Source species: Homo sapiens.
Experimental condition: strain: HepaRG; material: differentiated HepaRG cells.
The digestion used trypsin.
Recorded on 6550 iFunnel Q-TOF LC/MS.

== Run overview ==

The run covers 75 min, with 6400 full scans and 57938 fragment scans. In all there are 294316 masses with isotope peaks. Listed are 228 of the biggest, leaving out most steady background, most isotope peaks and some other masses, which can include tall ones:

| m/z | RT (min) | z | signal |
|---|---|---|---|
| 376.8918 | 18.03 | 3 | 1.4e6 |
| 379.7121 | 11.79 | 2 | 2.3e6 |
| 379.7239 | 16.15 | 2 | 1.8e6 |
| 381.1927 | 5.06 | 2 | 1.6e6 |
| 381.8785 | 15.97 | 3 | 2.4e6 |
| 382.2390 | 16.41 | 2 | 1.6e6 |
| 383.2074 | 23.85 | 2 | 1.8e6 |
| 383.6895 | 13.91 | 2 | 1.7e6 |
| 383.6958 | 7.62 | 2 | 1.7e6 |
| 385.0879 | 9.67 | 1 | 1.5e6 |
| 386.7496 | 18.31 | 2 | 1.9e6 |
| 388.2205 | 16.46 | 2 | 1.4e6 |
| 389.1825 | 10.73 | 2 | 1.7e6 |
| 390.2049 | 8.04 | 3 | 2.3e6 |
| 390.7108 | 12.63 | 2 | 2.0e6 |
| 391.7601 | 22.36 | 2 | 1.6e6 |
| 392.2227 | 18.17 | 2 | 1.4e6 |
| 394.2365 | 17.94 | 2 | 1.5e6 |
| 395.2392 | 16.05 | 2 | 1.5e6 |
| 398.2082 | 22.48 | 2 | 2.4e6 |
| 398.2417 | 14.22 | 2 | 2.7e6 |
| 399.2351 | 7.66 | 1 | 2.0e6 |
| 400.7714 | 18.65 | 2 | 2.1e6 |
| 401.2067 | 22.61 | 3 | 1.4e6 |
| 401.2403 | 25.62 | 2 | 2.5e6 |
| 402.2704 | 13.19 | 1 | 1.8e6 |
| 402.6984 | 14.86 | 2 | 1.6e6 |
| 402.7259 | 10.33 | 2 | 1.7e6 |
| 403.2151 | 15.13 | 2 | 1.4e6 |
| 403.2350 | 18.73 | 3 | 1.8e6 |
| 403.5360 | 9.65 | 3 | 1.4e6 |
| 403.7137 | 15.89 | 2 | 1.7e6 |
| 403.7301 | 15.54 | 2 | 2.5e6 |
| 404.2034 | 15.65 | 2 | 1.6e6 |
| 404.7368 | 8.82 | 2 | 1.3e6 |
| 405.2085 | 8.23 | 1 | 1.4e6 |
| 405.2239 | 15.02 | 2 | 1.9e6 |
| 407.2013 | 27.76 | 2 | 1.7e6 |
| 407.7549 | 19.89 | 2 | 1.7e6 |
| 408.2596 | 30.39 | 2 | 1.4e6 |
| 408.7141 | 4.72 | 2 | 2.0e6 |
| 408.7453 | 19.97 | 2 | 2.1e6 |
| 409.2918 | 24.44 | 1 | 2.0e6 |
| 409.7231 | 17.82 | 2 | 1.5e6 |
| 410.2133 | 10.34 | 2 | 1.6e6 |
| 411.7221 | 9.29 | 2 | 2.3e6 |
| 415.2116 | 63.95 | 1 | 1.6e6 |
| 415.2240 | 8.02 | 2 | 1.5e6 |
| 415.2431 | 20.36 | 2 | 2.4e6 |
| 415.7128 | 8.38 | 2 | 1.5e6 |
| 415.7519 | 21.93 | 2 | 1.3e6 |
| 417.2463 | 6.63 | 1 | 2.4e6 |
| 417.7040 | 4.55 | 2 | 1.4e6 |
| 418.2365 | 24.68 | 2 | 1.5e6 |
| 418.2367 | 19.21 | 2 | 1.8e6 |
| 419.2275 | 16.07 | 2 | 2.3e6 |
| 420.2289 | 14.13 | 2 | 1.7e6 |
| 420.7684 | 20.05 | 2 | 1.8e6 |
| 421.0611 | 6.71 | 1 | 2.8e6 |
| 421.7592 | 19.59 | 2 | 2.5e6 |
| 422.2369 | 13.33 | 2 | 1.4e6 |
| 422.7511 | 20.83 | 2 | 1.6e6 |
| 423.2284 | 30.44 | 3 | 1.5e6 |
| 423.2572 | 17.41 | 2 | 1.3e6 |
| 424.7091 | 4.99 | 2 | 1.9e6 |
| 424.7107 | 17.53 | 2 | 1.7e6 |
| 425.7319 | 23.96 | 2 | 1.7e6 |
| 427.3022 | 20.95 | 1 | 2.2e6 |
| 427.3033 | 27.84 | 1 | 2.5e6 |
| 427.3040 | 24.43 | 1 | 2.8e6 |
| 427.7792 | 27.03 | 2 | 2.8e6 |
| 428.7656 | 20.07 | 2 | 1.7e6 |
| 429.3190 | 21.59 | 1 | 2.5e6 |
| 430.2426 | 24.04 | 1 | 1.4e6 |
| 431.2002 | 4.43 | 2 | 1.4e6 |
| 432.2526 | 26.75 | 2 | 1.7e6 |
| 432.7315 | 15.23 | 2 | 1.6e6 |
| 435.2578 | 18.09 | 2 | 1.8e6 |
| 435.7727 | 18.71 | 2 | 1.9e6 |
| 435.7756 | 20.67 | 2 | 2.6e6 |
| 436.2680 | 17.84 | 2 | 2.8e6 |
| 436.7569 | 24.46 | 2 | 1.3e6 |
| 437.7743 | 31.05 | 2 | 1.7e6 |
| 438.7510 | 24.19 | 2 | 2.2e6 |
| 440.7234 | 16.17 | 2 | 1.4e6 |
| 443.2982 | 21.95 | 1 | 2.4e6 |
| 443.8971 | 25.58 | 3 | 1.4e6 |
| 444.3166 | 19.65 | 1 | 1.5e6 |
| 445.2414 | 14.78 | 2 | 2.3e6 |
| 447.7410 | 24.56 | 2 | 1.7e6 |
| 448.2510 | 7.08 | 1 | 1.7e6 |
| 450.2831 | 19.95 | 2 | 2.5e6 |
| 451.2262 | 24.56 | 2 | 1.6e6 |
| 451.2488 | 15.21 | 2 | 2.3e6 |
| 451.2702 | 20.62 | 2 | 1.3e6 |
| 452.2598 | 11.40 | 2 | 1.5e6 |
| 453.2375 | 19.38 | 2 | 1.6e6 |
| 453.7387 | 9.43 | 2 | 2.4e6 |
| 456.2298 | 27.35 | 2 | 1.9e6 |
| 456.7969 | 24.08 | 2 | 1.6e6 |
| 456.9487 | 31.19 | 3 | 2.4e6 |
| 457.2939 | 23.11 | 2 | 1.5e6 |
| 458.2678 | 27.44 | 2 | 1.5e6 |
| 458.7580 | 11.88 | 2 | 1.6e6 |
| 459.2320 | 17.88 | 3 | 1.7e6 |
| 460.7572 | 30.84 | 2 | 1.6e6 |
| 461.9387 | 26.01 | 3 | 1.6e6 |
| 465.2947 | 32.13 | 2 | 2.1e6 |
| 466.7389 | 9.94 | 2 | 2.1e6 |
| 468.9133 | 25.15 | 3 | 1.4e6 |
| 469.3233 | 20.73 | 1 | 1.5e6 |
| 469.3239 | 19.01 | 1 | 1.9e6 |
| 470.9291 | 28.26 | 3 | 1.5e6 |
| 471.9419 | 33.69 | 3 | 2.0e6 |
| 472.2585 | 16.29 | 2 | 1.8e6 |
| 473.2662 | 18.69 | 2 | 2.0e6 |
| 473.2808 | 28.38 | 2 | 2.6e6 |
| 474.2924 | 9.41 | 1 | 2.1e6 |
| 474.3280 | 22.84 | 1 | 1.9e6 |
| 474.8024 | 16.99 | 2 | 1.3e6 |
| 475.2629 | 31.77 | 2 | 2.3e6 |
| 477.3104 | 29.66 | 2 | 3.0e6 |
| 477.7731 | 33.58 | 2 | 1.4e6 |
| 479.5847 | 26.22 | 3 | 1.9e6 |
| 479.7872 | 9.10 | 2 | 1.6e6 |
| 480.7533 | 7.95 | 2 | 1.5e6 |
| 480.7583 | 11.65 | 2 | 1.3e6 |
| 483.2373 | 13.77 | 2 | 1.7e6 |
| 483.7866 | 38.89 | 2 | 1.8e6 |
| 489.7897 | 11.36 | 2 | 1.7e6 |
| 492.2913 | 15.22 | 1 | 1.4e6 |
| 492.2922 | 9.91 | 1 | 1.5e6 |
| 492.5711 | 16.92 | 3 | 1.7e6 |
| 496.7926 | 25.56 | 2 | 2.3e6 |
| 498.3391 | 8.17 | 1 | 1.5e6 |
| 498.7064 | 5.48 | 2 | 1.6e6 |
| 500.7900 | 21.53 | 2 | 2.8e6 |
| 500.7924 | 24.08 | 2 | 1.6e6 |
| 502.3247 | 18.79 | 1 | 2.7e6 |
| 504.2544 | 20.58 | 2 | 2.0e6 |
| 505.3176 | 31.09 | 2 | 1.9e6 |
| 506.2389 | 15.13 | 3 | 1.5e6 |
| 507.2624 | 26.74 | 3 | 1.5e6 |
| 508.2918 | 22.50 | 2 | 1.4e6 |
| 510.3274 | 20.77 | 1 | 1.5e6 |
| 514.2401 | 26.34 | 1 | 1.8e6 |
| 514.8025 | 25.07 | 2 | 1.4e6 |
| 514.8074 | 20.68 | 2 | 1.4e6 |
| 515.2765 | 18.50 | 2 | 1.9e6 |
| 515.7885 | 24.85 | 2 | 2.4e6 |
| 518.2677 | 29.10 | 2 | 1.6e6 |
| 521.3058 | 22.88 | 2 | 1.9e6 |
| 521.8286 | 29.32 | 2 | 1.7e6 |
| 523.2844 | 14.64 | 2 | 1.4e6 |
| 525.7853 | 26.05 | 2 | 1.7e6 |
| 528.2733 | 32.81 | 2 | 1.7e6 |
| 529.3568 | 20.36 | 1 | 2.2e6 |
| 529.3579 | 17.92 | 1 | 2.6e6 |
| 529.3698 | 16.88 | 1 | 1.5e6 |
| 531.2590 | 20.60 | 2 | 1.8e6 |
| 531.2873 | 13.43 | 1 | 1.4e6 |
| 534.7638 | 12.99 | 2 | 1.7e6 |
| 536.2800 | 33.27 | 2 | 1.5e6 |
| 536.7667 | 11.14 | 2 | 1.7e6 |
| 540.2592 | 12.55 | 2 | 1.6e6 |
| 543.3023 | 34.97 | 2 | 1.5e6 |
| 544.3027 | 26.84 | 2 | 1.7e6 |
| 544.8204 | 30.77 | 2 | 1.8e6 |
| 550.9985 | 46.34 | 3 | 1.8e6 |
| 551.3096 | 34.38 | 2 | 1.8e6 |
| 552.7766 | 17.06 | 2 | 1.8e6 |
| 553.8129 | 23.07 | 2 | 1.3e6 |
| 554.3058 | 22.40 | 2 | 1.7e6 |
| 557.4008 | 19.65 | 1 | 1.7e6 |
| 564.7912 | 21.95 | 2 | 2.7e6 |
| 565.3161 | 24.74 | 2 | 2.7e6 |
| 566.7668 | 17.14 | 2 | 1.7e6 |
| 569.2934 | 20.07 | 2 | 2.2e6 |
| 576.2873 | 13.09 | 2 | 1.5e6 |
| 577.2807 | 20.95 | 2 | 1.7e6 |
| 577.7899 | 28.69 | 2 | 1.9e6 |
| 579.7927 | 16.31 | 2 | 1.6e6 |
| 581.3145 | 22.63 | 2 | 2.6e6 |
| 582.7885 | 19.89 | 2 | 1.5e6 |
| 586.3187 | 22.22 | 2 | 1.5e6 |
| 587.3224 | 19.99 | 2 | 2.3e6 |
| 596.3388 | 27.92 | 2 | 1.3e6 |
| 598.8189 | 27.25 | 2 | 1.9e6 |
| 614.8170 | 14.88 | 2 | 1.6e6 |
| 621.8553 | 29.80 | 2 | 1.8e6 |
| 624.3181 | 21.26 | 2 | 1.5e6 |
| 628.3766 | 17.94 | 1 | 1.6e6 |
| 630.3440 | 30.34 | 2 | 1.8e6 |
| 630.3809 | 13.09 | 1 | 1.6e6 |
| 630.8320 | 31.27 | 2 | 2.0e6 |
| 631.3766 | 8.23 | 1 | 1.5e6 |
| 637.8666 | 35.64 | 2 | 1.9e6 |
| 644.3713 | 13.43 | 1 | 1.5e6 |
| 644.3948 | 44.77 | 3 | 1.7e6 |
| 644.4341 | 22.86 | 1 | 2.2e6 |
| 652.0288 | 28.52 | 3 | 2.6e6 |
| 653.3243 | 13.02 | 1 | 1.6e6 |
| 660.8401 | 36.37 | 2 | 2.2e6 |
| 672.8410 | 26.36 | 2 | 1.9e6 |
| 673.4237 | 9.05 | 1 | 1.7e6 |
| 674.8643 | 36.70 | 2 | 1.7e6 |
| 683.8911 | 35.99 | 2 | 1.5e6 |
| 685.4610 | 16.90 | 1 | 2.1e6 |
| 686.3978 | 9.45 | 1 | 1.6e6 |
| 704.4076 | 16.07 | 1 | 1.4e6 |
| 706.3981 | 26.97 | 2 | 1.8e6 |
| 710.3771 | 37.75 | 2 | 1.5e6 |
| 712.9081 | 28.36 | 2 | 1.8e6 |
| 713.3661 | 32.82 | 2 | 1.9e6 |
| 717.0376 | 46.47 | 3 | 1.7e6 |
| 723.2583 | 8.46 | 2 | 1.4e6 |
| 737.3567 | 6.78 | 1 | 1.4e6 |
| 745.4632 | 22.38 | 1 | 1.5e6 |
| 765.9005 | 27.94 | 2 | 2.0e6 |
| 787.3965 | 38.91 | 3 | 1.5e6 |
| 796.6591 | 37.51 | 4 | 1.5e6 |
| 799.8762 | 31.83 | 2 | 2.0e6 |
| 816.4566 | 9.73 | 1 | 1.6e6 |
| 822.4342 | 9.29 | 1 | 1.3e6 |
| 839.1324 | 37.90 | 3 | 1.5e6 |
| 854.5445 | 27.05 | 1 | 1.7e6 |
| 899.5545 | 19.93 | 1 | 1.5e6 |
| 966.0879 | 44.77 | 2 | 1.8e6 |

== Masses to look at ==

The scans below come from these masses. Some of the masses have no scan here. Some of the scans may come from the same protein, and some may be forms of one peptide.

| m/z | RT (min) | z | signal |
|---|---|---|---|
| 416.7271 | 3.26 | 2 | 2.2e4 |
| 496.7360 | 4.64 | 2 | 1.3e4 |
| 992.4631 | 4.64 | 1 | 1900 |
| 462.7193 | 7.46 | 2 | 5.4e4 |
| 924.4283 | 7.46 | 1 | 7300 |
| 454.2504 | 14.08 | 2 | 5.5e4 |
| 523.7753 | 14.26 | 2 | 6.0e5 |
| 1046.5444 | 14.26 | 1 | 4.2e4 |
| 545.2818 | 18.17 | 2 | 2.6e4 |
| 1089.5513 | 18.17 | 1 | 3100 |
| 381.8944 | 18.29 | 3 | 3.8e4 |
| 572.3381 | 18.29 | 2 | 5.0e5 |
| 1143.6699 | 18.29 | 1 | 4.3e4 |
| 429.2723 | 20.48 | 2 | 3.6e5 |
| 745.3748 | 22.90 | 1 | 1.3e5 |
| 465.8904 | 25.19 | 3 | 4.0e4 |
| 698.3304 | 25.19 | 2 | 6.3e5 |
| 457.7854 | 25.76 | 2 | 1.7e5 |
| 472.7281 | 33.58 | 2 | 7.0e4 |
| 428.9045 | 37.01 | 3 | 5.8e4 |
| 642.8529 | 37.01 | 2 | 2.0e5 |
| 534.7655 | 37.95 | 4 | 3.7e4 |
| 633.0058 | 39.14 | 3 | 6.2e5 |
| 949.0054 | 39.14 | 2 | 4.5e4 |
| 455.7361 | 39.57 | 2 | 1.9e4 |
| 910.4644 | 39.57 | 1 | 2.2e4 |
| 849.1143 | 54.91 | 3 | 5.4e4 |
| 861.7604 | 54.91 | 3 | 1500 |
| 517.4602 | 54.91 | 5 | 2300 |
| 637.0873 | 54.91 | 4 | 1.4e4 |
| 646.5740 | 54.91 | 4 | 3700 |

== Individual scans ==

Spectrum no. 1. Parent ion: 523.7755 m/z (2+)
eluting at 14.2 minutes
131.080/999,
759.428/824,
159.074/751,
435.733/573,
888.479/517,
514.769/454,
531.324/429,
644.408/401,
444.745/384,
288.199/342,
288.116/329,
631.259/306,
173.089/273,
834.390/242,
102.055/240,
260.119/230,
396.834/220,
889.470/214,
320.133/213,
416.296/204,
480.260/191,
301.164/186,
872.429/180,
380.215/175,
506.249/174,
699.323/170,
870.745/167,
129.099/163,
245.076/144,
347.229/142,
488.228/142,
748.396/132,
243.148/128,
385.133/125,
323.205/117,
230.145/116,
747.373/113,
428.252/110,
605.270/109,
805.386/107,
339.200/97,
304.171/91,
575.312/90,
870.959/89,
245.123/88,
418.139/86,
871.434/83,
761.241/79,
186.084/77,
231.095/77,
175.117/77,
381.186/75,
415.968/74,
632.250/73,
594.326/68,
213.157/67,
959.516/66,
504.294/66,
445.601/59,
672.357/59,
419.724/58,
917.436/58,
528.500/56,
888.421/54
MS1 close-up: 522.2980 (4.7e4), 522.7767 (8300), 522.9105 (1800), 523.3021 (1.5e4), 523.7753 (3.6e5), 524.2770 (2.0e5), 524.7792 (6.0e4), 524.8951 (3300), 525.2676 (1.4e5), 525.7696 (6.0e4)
Candidate: SAEDLDKLR
Conf.: 99%
Could also be: none in contention
Source protein: Glutathione S-transferase A1 (GSTA1, P08263) (or a close relative)
Fragment annotation: E immonium (102.055) | a2 (131.080) | b2 (159.074) | y1 (175.117) | ED internal (245.076) | b3 (288.116) | y2 (288.199) | y6²⁺ (380.215) | b4-H2O (385.133) | y3 (416.296) | y7-H2O²⁺ (435.733) | y7²⁺ (444.745) | y8²⁺ (480.260) | parent-H2O²⁺ (514.769) | y4 (531.324) | b6 (631.259) | y5 (644.408) | y6 (759.428) | b8 (872.429) | y7 (888.479) | y8 (959.516)

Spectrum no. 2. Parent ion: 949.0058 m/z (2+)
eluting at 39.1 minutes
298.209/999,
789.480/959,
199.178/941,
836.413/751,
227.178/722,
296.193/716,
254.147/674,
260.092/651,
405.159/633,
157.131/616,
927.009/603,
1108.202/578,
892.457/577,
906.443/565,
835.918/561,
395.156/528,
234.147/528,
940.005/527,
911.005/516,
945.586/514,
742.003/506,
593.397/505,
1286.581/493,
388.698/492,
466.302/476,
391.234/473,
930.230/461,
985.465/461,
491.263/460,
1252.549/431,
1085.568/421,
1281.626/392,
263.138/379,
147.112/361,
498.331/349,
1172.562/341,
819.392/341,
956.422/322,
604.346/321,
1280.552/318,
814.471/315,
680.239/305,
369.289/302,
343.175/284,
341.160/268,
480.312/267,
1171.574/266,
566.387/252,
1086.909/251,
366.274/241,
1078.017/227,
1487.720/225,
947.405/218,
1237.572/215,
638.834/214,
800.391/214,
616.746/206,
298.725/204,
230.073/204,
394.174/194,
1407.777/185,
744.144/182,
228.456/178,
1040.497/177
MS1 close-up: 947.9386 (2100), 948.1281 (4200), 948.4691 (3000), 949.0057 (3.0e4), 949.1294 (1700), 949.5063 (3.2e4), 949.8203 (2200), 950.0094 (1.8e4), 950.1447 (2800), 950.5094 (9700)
Candidate: LIALSIDSVEDHLAWSK
Conf.: 99%
Could also be: none in contention
Source protein: Peroxiredoxin-6 (PRDX6, P30041)
Fragment annotation: y1 (147.112) | a2 (199.178) | b2 (227.178) | y2 (234.147) | b3 (298.209) | b5-H2O (480.312) | y4 (491.263) | b5 (498.331) | b6-H2O (593.397) | y5 (604.346) | y14²⁺ (800.391) | y15²⁺ (835.918) | y15²⁺+i (836.413) | y16²⁺ (892.457) | parent-H2O²⁺ (940.005) | y8 (985.465) | y10 (1171.574) | y11 (1286.581)

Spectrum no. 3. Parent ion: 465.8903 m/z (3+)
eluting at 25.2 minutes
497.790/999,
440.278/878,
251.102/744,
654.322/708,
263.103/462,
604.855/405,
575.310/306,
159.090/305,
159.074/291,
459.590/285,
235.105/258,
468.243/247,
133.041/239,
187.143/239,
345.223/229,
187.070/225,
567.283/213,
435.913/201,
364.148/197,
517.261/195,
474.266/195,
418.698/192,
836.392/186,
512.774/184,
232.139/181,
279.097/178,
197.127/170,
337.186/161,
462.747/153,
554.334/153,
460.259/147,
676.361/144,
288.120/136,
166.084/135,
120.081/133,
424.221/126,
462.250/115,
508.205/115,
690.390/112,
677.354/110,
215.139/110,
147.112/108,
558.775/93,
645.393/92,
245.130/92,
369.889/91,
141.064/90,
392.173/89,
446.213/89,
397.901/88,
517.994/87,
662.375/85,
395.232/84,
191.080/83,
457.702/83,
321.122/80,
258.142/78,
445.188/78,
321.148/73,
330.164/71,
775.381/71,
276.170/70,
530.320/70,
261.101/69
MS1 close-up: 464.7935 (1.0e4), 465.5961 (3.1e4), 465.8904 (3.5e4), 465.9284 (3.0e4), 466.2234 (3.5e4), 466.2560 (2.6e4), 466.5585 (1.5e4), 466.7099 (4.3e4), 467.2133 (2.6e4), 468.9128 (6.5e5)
Candidate: DFTPVC[+57.0215]TTELGR
Conf.: 99%
Could also be: none in contention
Source protein: Peroxiredoxin-6 (PRDX6, P30041)
Fragment annotation: F immonium (120.081) | C(cam) immonium (133.041) | y2 (232.139) | a2 (235.105) | b2 (263.103) | y3 (345.223) | b3 (364.148) | y7²⁺ (418.698) | y4 (474.266) | y10-NH3²⁺ (558.775) | y10²⁺ (567.283) | y5 (575.310) | y6 (676.361) | y7 (836.392)

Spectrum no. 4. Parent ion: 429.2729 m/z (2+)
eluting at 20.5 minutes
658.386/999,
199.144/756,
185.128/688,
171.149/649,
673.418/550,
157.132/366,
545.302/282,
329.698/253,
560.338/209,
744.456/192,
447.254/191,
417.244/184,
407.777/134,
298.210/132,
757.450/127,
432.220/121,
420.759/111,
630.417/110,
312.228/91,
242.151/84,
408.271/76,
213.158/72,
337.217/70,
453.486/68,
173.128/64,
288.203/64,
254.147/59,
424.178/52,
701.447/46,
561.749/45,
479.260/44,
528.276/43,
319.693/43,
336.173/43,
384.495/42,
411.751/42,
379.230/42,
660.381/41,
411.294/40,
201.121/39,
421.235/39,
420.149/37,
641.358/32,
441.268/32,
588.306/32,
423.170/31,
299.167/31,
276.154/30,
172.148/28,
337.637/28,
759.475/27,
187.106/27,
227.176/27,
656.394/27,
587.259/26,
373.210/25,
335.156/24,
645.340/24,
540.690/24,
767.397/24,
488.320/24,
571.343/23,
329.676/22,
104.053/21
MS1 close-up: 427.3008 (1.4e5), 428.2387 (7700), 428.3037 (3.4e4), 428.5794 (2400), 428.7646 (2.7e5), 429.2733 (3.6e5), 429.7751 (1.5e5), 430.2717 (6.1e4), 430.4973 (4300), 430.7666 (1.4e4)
Candidate: LALIKEK[+43.0058]
Conf.: 45%
Could also be: LALIK[+43.0058]EK - 30%; IALIK[+43.0058]EK - 10%
Source protein: Glutathione S-transferase A1 (GSTA1, P08263) (or a close relative)
Fragment annotation (first sequence): a2 (157.132) | b2 (185.128) | b3 (298.210) | y5²⁺ (337.217) | b4 (411.294) | parent-NH3²⁺ (420.759) | y3 (447.254) | y4 (560.338) | y5-NH3 (656.394) | y5 (673.418) | y6 (744.456)

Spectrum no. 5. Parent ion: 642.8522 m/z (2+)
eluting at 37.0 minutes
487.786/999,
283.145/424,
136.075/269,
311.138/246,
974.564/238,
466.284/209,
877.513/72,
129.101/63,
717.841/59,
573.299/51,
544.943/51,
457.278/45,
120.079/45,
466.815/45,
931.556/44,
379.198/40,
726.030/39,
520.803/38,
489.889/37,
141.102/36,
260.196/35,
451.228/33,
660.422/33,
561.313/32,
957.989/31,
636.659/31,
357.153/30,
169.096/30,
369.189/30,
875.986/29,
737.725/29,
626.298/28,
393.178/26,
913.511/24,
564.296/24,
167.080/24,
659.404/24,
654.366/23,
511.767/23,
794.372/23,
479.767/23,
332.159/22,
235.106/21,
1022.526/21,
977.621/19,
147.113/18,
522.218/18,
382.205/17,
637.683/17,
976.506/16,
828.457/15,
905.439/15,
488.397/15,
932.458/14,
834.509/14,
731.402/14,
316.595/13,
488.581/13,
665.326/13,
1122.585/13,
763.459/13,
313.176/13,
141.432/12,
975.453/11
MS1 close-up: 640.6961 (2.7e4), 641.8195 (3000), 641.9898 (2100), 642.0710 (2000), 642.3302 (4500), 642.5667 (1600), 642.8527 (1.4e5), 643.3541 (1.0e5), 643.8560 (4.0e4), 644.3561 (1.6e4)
Candidate: YFPAFEK[+43.0058]VLK
Conf.: 90%
Could also be: none in contention
Source protein: Glutathione S-transferase A1 (GSTA1, P08263) (or a close relative)
Fragment annotation: F immonium (120.079) | y1-H2O (129.101) | Y immonium (136.075) | PA-CO internal (141.102) | y1 (147.113) | PA internal (169.096) | y2 (260.196) | a2 (283.145) | b2 (311.138) | y8²⁺ (487.786) | b5 (626.298) | y5 (659.404) | y7 (877.513) | y8 (974.564)

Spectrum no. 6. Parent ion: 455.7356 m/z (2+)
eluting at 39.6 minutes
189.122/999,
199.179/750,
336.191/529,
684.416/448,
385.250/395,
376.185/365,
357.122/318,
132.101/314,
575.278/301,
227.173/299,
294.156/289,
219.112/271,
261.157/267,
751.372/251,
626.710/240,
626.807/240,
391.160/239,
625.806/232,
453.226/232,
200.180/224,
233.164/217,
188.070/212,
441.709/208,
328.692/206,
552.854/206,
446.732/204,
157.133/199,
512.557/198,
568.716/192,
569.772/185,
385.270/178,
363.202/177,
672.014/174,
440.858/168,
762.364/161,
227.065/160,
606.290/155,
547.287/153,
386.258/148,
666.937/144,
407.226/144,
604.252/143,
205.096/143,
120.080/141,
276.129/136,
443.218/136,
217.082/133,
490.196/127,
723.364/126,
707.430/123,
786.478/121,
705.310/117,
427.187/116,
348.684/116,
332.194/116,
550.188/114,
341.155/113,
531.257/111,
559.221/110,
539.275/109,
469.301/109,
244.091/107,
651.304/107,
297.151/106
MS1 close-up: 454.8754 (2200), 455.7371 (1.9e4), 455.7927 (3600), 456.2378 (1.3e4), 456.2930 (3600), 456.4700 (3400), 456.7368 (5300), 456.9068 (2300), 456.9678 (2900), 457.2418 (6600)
Candidate: LFDQAFGL
Conf.: 99%
Could also be: none in contention
Source protein: Heat shock protein beta-1 (HSPB1, P04792)
Fragment annotation: F immonium (120.080) | y1 (132.101) | y2 (189.122) | a2 (233.164) | b2 (261.157) | y3 (336.191) | b3 (376.185) | FDQ internal (391.160) | y4 (407.226) | parent-H2O²⁺ (446.732) | a5 (547.287) | b5 (575.278) | b6-NH3 (705.310)

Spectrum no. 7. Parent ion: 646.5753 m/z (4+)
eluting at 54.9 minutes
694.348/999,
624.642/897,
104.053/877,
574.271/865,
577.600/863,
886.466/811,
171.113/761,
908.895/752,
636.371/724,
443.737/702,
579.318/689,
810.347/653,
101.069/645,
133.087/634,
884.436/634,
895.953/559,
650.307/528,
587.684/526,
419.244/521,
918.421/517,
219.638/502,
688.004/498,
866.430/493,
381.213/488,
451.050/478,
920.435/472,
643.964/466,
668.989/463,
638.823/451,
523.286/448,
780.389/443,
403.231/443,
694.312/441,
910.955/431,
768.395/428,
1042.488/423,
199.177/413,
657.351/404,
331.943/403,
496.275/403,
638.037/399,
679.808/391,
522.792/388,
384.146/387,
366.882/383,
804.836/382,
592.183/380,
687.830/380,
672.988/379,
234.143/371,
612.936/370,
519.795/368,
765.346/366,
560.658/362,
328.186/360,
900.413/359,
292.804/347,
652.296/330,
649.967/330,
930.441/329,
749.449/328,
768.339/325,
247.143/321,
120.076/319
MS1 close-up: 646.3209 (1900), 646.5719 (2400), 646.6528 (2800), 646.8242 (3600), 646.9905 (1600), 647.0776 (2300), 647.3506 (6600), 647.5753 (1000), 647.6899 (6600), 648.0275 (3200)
Candidate: GIHSAIDASQTPDVVFASILAAFSK with a potassium ion in place of a proton (+37.956 Da) (unlocalised)
Conf.: 40%
Could also be: none in contention
Source protein: Adenylate kinase 2, mitochondrial (AK2, P54819), if the peptide is right
Fragment annotation: Q immonium (101.069) | b2 (171.113) | y2 (234.143) | y3 (381.213) | y5 (523.286) | b6 (579.318) | y6 (636.371) | b7 (694.348) | y7 (749.449) | b15²⁺ (765.346) | y16²⁺ (866.430) | b18-H2O²⁺ (908.895)

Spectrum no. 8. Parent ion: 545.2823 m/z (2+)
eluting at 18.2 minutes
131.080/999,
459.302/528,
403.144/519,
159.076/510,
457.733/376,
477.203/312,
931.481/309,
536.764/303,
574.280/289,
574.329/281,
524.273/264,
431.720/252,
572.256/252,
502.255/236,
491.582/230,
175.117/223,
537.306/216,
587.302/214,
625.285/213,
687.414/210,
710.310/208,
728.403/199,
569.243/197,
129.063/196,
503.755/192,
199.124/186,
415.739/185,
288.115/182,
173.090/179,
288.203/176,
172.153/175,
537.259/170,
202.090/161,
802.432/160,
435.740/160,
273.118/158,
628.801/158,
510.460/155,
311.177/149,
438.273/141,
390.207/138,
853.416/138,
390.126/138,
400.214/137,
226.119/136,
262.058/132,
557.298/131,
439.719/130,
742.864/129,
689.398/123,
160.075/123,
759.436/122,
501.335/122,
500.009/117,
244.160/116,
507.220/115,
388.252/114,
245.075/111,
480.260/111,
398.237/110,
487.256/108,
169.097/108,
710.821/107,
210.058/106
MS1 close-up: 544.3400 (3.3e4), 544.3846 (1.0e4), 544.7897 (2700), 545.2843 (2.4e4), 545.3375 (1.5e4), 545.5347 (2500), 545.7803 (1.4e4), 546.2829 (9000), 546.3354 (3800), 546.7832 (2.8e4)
Against scan 1, the neutral mass is about 43.01 Da heavier. Shared peaks include scan 1's b2, b3, y1 and y2. Shifted by that mass: that scan's y3 to 459.302, y4 to 574.329, y5 to 687.414, y6 to 802.432, y7 to 931.481.
Candidate: SAEDLDK[+43.0058]LR
Conf.: 90%
Could also be: none in contention
Source protein: Glutathione S-transferase A1 (GSTA1, P08263) (or a close relative)
Fragment annotation: a2 (131.080) | b2 (159.076) | y1 (175.117) | b3 (288.115) | y2 (288.203) | b4 (403.144) | y7-NH3²⁺ (457.733) | y3 (459.302) | parent-NH3²⁺ (536.764) | y4-NH3 (557.298) | y4 (574.329) | y5 (687.414) | y6 (802.432) | y7 (931.481)

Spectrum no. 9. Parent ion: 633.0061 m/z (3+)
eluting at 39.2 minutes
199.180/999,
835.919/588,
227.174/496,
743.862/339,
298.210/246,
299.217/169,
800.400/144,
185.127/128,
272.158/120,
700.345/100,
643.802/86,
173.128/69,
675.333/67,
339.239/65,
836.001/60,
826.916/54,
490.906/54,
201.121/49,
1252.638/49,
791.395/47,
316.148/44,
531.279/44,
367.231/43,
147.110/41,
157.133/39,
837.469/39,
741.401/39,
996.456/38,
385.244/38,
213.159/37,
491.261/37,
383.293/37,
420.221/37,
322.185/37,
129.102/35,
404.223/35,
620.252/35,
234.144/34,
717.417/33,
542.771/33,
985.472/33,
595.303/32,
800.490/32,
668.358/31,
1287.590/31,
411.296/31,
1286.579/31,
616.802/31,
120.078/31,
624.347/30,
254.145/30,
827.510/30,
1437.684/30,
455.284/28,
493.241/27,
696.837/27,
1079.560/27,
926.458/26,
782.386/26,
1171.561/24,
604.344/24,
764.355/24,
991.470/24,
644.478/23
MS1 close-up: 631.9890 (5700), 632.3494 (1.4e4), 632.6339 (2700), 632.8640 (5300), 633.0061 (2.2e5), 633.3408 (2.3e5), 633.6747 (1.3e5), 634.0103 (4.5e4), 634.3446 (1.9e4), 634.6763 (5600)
The same neutral mass as scan 2, in a different charge state and at about the same time. Recurring here: that scan's y2, y4, y5, y8, y10, y11, y14²⁺ and y15²⁺.
Candidate: LIALSIDSVEDHLAWSK
Conf.: 99%
Could also be: none in contention
Source protein: Peroxiredoxin-6 (PRDX6, P30041)
Fragment annotation: y1-H2O (129.102) | y1 (147.110) | IA-CO internal (157.133) | LS-CO internal (173.128) | IA internal (185.127) | a2 (199.180) | LS internal (201.121) | b2 (227.174) | y2 (234.144) | ALS internal (272.158) | b3 (298.210) | SID internal (316.148) | HLA internal (322.185) | IALS internal (385.244) | b4 (411.296) | y3 (420.221) | y4 (491.261) | y8²⁺ (493.241) | y9²⁺ (542.771) | y5 (604.344) | y11²⁺ (643.802) | y12²⁺ (700.345) | y6 (741.401) | y13²⁺ (743.862) | y14-H2O²⁺ (791.395) | y14²⁺ (800.400) | y15-H2O²⁺ (826.916) | y15²⁺ (835.919) | y8 (985.472) | y10 (1171.561) | y11 (1286.579) | y11+i (1287.590)

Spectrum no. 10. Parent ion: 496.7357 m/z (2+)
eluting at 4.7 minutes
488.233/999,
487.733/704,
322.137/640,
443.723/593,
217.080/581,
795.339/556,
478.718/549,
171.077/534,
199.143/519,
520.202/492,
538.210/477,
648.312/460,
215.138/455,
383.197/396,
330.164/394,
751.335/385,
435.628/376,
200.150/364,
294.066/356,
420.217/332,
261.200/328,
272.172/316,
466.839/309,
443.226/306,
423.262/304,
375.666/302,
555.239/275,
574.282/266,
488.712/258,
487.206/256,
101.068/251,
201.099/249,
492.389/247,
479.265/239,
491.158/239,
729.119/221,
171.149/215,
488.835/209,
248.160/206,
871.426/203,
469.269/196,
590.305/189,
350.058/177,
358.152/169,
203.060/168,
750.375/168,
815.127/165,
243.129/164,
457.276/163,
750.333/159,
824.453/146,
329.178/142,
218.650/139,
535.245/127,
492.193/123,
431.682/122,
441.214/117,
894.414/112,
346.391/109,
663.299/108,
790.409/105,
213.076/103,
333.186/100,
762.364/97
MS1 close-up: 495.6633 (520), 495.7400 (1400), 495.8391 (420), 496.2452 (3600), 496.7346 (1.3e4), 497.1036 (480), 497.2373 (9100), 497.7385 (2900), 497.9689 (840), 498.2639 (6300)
Candidate: ELSQDSTGR
Conf.: 99%
Could also be: none in contention
Source protein: Spermine synthase (SMS, P52788)
Fragment annotation: a2 (215.138) | b2 (243.129) | b3 (330.164) | y3 (333.186) | y7²⁺ (375.666) | y4 (420.217) | parent-H2O²⁺ (487.733) | y5 (535.245) | b5-H2O (555.239) | y6 (663.299) | y7 (750.333)

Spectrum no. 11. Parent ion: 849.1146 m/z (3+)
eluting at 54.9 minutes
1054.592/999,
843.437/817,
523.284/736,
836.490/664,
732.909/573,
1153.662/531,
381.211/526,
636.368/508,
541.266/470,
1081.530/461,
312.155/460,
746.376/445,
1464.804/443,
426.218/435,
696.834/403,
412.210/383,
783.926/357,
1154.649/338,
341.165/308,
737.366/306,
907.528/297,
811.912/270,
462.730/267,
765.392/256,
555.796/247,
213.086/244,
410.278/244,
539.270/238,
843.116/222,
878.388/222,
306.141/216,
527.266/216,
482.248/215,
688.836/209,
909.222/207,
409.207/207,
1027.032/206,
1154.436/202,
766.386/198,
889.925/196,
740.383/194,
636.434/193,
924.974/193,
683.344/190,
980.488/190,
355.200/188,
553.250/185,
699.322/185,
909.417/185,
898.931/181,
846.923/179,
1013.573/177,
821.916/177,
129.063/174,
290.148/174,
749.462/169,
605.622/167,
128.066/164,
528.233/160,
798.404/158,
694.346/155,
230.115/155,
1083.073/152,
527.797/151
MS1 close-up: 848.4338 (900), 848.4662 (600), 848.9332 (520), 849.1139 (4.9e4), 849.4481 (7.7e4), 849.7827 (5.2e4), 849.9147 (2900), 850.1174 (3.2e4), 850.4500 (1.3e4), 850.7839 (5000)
Candidate: GIHSAIDASQTPDVVFASILAAFSK
Conf.: 99%
Could also be: none in contention
Source protein: Adenylate kinase 2, mitochondrial (AK2, P54819)
Fragment annotation: PD internal (213.086) | QT internal (230.115) | AAF internal (290.148) | PDV internal (312.155) | y3 (381.211) | y5 (523.284) | y10²⁺ (527.797) | b11²⁺ (541.266) | y6 (636.368) | b7 (694.346) | b14²⁺ (696.834) | y14²⁺ (732.909) | b15-H2O²⁺ (737.366) | b15²⁺ (746.376) | y7 (749.462) | b8 (765.392) | y8 (836.490) | parent-H2O³⁺ (843.116) | parent-NH3³⁺ (843.437) | b17-NH3²⁺ (846.923) | b18-H2O²⁺ (889.925) | b18²⁺ (898.931) | y9 (907.528) | b10 (980.488) | y10 (1054.592) | b11 (1081.530) | b22²⁺ (1083.073) | y11 (1153.662) | y14 (1464.804)

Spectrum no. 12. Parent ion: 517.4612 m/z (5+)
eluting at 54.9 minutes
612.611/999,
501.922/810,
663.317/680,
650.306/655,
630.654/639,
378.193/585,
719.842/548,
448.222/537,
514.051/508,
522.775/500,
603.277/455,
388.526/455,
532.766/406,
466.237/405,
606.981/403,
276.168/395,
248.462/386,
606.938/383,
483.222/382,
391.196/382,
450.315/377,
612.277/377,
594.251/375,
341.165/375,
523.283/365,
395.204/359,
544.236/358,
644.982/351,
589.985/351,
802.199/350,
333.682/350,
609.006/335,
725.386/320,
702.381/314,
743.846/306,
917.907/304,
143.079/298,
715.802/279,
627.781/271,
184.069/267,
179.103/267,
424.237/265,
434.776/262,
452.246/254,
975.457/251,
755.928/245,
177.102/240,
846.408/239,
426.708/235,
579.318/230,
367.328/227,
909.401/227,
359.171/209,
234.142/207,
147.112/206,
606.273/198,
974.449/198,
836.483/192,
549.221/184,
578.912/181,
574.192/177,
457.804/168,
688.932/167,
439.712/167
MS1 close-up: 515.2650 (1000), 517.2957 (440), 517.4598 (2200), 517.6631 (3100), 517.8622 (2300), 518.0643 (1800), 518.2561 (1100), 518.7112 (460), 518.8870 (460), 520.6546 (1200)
Against scan 11, this peptide measures about 37.95 Da heavier. Recurring here: scan 11's y5 and y8. Shifted by that mass, divided by the ion's charge: that scan's b14²⁺ to 715.802, b18²⁺ to 917.907.
Candidate: GIHSAIDASQTPDVVFASILAAFSK, carrying a calcium ion in place of two protons (+37.947 Da) at an undetermined site
Conf.: 90%
Could also be: none in contention
Source protein: Adenylate kinase 2, mitochondrial (AK2, P54819)
Fragment annotation: y1 (147.112) | y2 (234.142) | b4 (395.204) | b9²⁺ (426.708) | b5-H2O (448.222) | y4 (452.246) | b5 (466.237) | parent-NH3⁵⁺ (514.051) | y5 (523.283) | b6 (579.318) | b14²⁺ (715.802) | y8 (836.483) | b18-NH3²⁺ (909.401) | b18²⁺ (917.907) | b19²⁺ (974.449)

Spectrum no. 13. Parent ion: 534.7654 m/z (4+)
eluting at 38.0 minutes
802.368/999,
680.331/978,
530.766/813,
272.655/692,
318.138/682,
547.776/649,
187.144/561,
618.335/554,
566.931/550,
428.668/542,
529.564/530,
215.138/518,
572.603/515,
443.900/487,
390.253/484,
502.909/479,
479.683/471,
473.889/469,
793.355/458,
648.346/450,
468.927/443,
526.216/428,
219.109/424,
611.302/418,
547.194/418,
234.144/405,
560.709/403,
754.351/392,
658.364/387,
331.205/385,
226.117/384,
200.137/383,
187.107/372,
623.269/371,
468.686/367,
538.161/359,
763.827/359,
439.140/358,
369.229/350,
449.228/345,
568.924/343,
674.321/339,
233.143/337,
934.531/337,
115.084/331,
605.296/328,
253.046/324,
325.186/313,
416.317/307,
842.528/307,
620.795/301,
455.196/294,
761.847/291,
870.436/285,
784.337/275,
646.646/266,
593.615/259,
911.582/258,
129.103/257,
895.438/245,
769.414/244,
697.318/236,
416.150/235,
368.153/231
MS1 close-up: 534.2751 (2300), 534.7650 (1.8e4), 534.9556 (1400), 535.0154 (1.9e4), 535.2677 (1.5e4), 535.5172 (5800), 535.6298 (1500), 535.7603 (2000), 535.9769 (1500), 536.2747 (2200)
Candidate: none found

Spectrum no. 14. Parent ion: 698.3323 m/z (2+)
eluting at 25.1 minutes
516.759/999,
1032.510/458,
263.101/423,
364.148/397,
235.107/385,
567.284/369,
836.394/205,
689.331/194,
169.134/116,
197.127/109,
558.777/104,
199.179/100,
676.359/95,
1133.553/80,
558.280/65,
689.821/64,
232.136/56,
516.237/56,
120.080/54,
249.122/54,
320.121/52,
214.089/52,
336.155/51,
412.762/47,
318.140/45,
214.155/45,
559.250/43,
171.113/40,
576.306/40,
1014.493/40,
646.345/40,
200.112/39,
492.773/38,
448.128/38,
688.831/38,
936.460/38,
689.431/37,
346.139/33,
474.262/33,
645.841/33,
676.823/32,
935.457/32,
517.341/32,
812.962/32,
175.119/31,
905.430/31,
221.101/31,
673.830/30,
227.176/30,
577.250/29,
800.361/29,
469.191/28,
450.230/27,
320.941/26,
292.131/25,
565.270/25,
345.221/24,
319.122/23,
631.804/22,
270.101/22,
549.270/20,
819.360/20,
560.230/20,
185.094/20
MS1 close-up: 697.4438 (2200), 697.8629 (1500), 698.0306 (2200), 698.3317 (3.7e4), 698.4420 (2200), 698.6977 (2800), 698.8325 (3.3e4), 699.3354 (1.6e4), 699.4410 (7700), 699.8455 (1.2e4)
The same neutral mass as scan 3, at another charge and at about the same time. Shared peaks include that scan's b2, b3, y2, y3, y4, y6, y7 and y10²⁺.
Candidate: DFTPVC[+57.0215]TTELGR
Conf.: 99%
Could also be: none in contention
Source protein: Peroxiredoxin-6 (PRDX6, P30041)
Fragment annotation: F immonium (120.080) | PV-CO internal (169.134) | LG internal (171.113) | y1 (175.119) | PV internal (197.127) | y2 (232.136) | a2 (235.107) | FT internal (249.122) | b2 (263.101) | a3 (336.155) | y3 (345.221) | b3-H2O (346.139) | b3 (364.148) | y4 (474.262) | y9²⁺ (516.759) | y5-NH3 (558.280) | y10-NH3²⁺ (558.777) | PVC[+57.0215]TT internal (559.250) | y10²⁺ (567.284) | y11-H2O²⁺ (631.804) | y6 (676.359) | parent-H2O²⁺ (689.331) | parent-NH3²⁺ (689.821) | y7-NH3 (819.360) | y7 (836.394) | y8 (935.457) | y8+i (936.460) | y9-H2O (1014.493) | y9 (1032.510) | y10 (1133.553)

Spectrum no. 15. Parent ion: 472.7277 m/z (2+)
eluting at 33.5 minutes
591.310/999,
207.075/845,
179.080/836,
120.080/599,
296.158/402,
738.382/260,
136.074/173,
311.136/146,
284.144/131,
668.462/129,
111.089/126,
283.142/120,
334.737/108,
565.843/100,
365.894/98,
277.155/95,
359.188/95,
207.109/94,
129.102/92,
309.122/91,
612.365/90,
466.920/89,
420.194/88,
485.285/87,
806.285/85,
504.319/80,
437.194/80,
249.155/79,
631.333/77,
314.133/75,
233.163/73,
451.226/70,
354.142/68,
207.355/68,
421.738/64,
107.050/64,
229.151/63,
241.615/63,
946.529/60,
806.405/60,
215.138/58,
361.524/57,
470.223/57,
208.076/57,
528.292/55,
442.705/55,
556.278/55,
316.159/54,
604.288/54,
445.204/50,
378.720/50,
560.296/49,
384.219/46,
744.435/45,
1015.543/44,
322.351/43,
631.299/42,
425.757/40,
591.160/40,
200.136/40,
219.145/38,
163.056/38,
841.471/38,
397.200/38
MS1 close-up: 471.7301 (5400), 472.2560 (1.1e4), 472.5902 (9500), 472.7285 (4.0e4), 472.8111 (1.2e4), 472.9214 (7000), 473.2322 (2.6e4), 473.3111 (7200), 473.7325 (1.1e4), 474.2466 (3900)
Candidate: unassigned

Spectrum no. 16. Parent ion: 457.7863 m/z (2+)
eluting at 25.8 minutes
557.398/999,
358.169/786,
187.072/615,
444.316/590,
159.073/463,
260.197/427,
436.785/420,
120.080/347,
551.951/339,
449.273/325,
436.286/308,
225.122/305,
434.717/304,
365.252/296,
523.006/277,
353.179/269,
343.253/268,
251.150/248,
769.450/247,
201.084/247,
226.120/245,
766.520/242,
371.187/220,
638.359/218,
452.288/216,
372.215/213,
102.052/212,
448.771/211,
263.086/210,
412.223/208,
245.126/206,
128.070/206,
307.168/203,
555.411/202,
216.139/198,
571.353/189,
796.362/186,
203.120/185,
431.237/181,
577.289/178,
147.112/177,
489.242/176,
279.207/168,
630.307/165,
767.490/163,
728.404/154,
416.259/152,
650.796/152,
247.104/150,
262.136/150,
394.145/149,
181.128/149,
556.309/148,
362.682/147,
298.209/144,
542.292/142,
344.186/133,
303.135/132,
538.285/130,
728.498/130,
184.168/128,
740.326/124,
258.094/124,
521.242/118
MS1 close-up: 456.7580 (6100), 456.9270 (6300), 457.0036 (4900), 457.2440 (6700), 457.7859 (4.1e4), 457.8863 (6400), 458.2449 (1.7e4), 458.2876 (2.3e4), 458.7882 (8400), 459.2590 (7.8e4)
Candidate: DAK[+43.0058]LALIK
Conf.: 65%
Could also be: DAK[+43.0058]IALIK - 25%
These differ only by I and L, which have the same mass.
Source protein: Glutathione S-transferase A1 (GSTA1, P08263) (or a close relative)
Fragment annotation (first sequence): y1 (147.112) | b2 (187.072) | y2 (260.197) | y5²⁺ (279.207) | LAL internal (298.209) | b3 (358.169) | y4 (444.316) | parent-NH3²⁺ (449.273) | b5 (542.292) | y5 (557.398) | b6-NH3 (638.359) | y6 (728.498)

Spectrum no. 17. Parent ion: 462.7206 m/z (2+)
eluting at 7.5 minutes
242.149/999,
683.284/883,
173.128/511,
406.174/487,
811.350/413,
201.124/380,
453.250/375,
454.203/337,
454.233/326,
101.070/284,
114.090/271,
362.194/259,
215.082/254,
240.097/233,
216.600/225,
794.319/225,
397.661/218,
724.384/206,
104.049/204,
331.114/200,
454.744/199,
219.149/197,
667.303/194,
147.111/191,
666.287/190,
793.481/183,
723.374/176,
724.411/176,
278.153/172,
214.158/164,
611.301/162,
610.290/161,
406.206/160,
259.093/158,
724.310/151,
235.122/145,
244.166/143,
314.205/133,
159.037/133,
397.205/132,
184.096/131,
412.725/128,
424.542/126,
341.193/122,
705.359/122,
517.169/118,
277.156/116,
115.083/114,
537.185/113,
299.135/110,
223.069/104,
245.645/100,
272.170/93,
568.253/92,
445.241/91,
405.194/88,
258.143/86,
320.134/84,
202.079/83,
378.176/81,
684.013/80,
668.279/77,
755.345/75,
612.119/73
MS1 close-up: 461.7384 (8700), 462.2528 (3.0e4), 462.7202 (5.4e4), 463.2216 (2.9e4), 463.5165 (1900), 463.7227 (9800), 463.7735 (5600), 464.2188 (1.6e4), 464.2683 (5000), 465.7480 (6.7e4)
Candidate: LQDYEEK
Conf.: 99%
Could also be: none in contention
Source protein: Ezrin (EZR, P15311)
Fragment annotation: Q immonium (101.070) | y1 (147.111) | a2 (214.158) | b2 (242.149) | y2-H2O (258.143) | y6-NH3²⁺ (397.661) | y3 (405.194) | y6²⁺ (406.174) | parent-NH3²⁺ (454.203) | y4 (568.253) | y5 (683.284) | y6-NH3 (794.319) | y6 (811.350)

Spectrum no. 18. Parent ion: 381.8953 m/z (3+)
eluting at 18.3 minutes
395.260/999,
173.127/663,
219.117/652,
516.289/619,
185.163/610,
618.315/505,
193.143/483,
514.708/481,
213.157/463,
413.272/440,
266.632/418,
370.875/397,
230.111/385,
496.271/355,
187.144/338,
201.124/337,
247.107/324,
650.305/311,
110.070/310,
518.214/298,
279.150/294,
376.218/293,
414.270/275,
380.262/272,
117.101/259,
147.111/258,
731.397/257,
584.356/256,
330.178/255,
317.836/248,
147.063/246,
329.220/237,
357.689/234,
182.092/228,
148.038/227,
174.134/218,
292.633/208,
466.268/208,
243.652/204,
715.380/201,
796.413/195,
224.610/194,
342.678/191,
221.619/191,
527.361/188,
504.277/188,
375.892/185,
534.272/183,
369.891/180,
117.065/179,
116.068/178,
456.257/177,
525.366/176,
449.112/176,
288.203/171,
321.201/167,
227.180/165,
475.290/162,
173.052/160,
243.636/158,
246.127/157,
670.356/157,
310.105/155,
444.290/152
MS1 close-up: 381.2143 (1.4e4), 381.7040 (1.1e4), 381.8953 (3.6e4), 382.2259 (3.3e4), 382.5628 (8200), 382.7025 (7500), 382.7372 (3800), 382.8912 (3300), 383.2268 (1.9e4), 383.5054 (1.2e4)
Candidate: VLTVINQTQK
Conf.: 99%
Could also be: none in contention
Source protein: Large ribosomal subunit protein uL29 (RPL35, P42766)
Fragment annotation: y1 (147.111) | a2 (185.163) | b2 (213.157) | y4-H2O²⁺ (243.636) | y6-NH3²⁺ (357.689) | parent-H2O³⁺ (375.892) | y3 (376.218) | b4-H2O (395.260) | b4 (413.272) | y4 (504.277) | y5 (618.315) | y6 (731.397)

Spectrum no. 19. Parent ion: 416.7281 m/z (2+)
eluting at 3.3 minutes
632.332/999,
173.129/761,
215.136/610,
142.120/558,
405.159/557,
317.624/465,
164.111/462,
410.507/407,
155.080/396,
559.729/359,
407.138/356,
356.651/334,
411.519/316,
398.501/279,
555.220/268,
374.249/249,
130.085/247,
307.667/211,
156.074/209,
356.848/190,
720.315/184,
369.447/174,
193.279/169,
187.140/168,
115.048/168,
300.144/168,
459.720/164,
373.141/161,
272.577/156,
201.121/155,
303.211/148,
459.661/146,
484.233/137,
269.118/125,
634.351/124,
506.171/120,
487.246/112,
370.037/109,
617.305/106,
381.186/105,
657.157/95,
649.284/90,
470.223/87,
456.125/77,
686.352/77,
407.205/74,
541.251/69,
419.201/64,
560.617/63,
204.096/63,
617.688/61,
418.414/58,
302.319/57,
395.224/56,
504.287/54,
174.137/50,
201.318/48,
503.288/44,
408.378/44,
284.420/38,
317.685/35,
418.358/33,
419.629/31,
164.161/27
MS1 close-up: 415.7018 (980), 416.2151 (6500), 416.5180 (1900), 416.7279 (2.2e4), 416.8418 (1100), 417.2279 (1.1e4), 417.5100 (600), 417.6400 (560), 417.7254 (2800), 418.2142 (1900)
Candidate: SLEEARK
Conf.: 98%
Could also be: none in contention
Source protein: Glutathione S-transferase A1 (GSTA1, P08263) (or a close relative)
Fragment annotation: y1-NH3 (130.085) | a2 (173.129) | b2 (201.121) | y2 (303.211) | y5-H2O²⁺ (307.667) | y3 (374.249) | y4 (503.288) | y5 (632.332) | b6 (686.352)

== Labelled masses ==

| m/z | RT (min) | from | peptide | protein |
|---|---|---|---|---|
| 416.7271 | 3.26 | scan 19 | SLEEARK | GSTA1 (or a close relative) |
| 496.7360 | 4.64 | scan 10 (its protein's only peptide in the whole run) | ELSQDSTGR | SMS (rests on one peptide) |
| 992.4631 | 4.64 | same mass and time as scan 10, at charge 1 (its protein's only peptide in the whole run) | ELSQDSTGR | SMS (rests on one peptide) |
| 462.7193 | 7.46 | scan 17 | LQDYEEK | EZR |
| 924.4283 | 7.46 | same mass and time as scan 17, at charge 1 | LQDYEEK | EZR |
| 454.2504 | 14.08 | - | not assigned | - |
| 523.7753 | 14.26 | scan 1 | SAEDLDKLR | GSTA1 (or a close relative) |
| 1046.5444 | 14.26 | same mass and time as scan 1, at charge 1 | SAEDLDKLR | GSTA1 (or a close relative) |
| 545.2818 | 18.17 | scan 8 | SAEDLDK[+43.0058]LR | GSTA1 (or a close relative) |
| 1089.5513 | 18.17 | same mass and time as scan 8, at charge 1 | SAEDLDK[+43.0058]LR | GSTA1 (or a close relative) |
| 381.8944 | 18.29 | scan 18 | VLTVINQTQK | RPL35 |
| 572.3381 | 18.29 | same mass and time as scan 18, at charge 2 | VLTVINQTQK | RPL35 |
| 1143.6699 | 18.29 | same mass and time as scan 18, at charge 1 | VLTVINQTQK | RPL35 |
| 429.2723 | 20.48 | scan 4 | LALIKEK[+43.0058] (site uncertain) | GSTA1 (or a close relative) |
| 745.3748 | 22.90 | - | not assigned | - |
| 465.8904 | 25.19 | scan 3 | DFTPVC[+57.0215]TTELGR | PRDX6 |
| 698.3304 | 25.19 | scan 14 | DFTPVC[+57.0215]TTELGR | PRDX6 |
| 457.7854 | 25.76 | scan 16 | DAK[+43.0058]LALIK (I or L uncertain) | GSTA1 (or a close relative) |
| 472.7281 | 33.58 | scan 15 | not assigned | - |
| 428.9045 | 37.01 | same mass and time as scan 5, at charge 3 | YFPAFEK[+43.0058]VLK | GSTA1 (or a close relative) |
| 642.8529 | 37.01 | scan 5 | YFPAFEK[+43.0058]VLK | GSTA1 (or a close relative) |
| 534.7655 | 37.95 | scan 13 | not assigned | - |
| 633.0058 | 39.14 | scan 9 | LIALSIDSVEDHLAWSK | PRDX6 |
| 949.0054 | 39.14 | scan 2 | LIALSIDSVEDHLAWSK | PRDX6 |
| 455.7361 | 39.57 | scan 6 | LFDQAFGL | HSPB1 |
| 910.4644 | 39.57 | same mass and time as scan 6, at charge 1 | LFDQAFGL | HSPB1 |
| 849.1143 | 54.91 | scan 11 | GIHSAIDASQTPDVVFASILAAFSK | AK2 |
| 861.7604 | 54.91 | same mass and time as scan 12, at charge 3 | GIHSAIDASQTPDVVFASILAAFSK, carrying a calcium ion in place of two protons (+37.947 Da) at an undetermined site | AK2 |
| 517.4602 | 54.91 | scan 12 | GIHSAIDASQTPDVVFASILAAFSK with a calcium ion in place of two protons (+37.947 Da); the site is not settled | AK2 |
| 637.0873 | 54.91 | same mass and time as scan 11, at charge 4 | GIHSAIDASQTPDVVFASILAAFSK | AK2 |
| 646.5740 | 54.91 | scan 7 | GIHSAIDASQTPDVVFASILAAFSK with a potassium ion in place of a proton (+37.956 Da); the site is not settled (only a guess) | AK2, if the peptide is right |

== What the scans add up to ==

- Scans 1, 4, 5, 8, 16 and 19: 5 peptides of Glutathione S-transferase A1 (GSTA1, P08263). These scans cover residues 37-45, 118-127, 132-141 and 212-218 of its 222 residues. Each could also come from a close relative.
- Scans 2, 3, 9 and 14: 2 peptides of Peroxiredoxin-6 (PRDX6, P30041). These scans cover residues 42-53 and 68-84 of its 224 residues.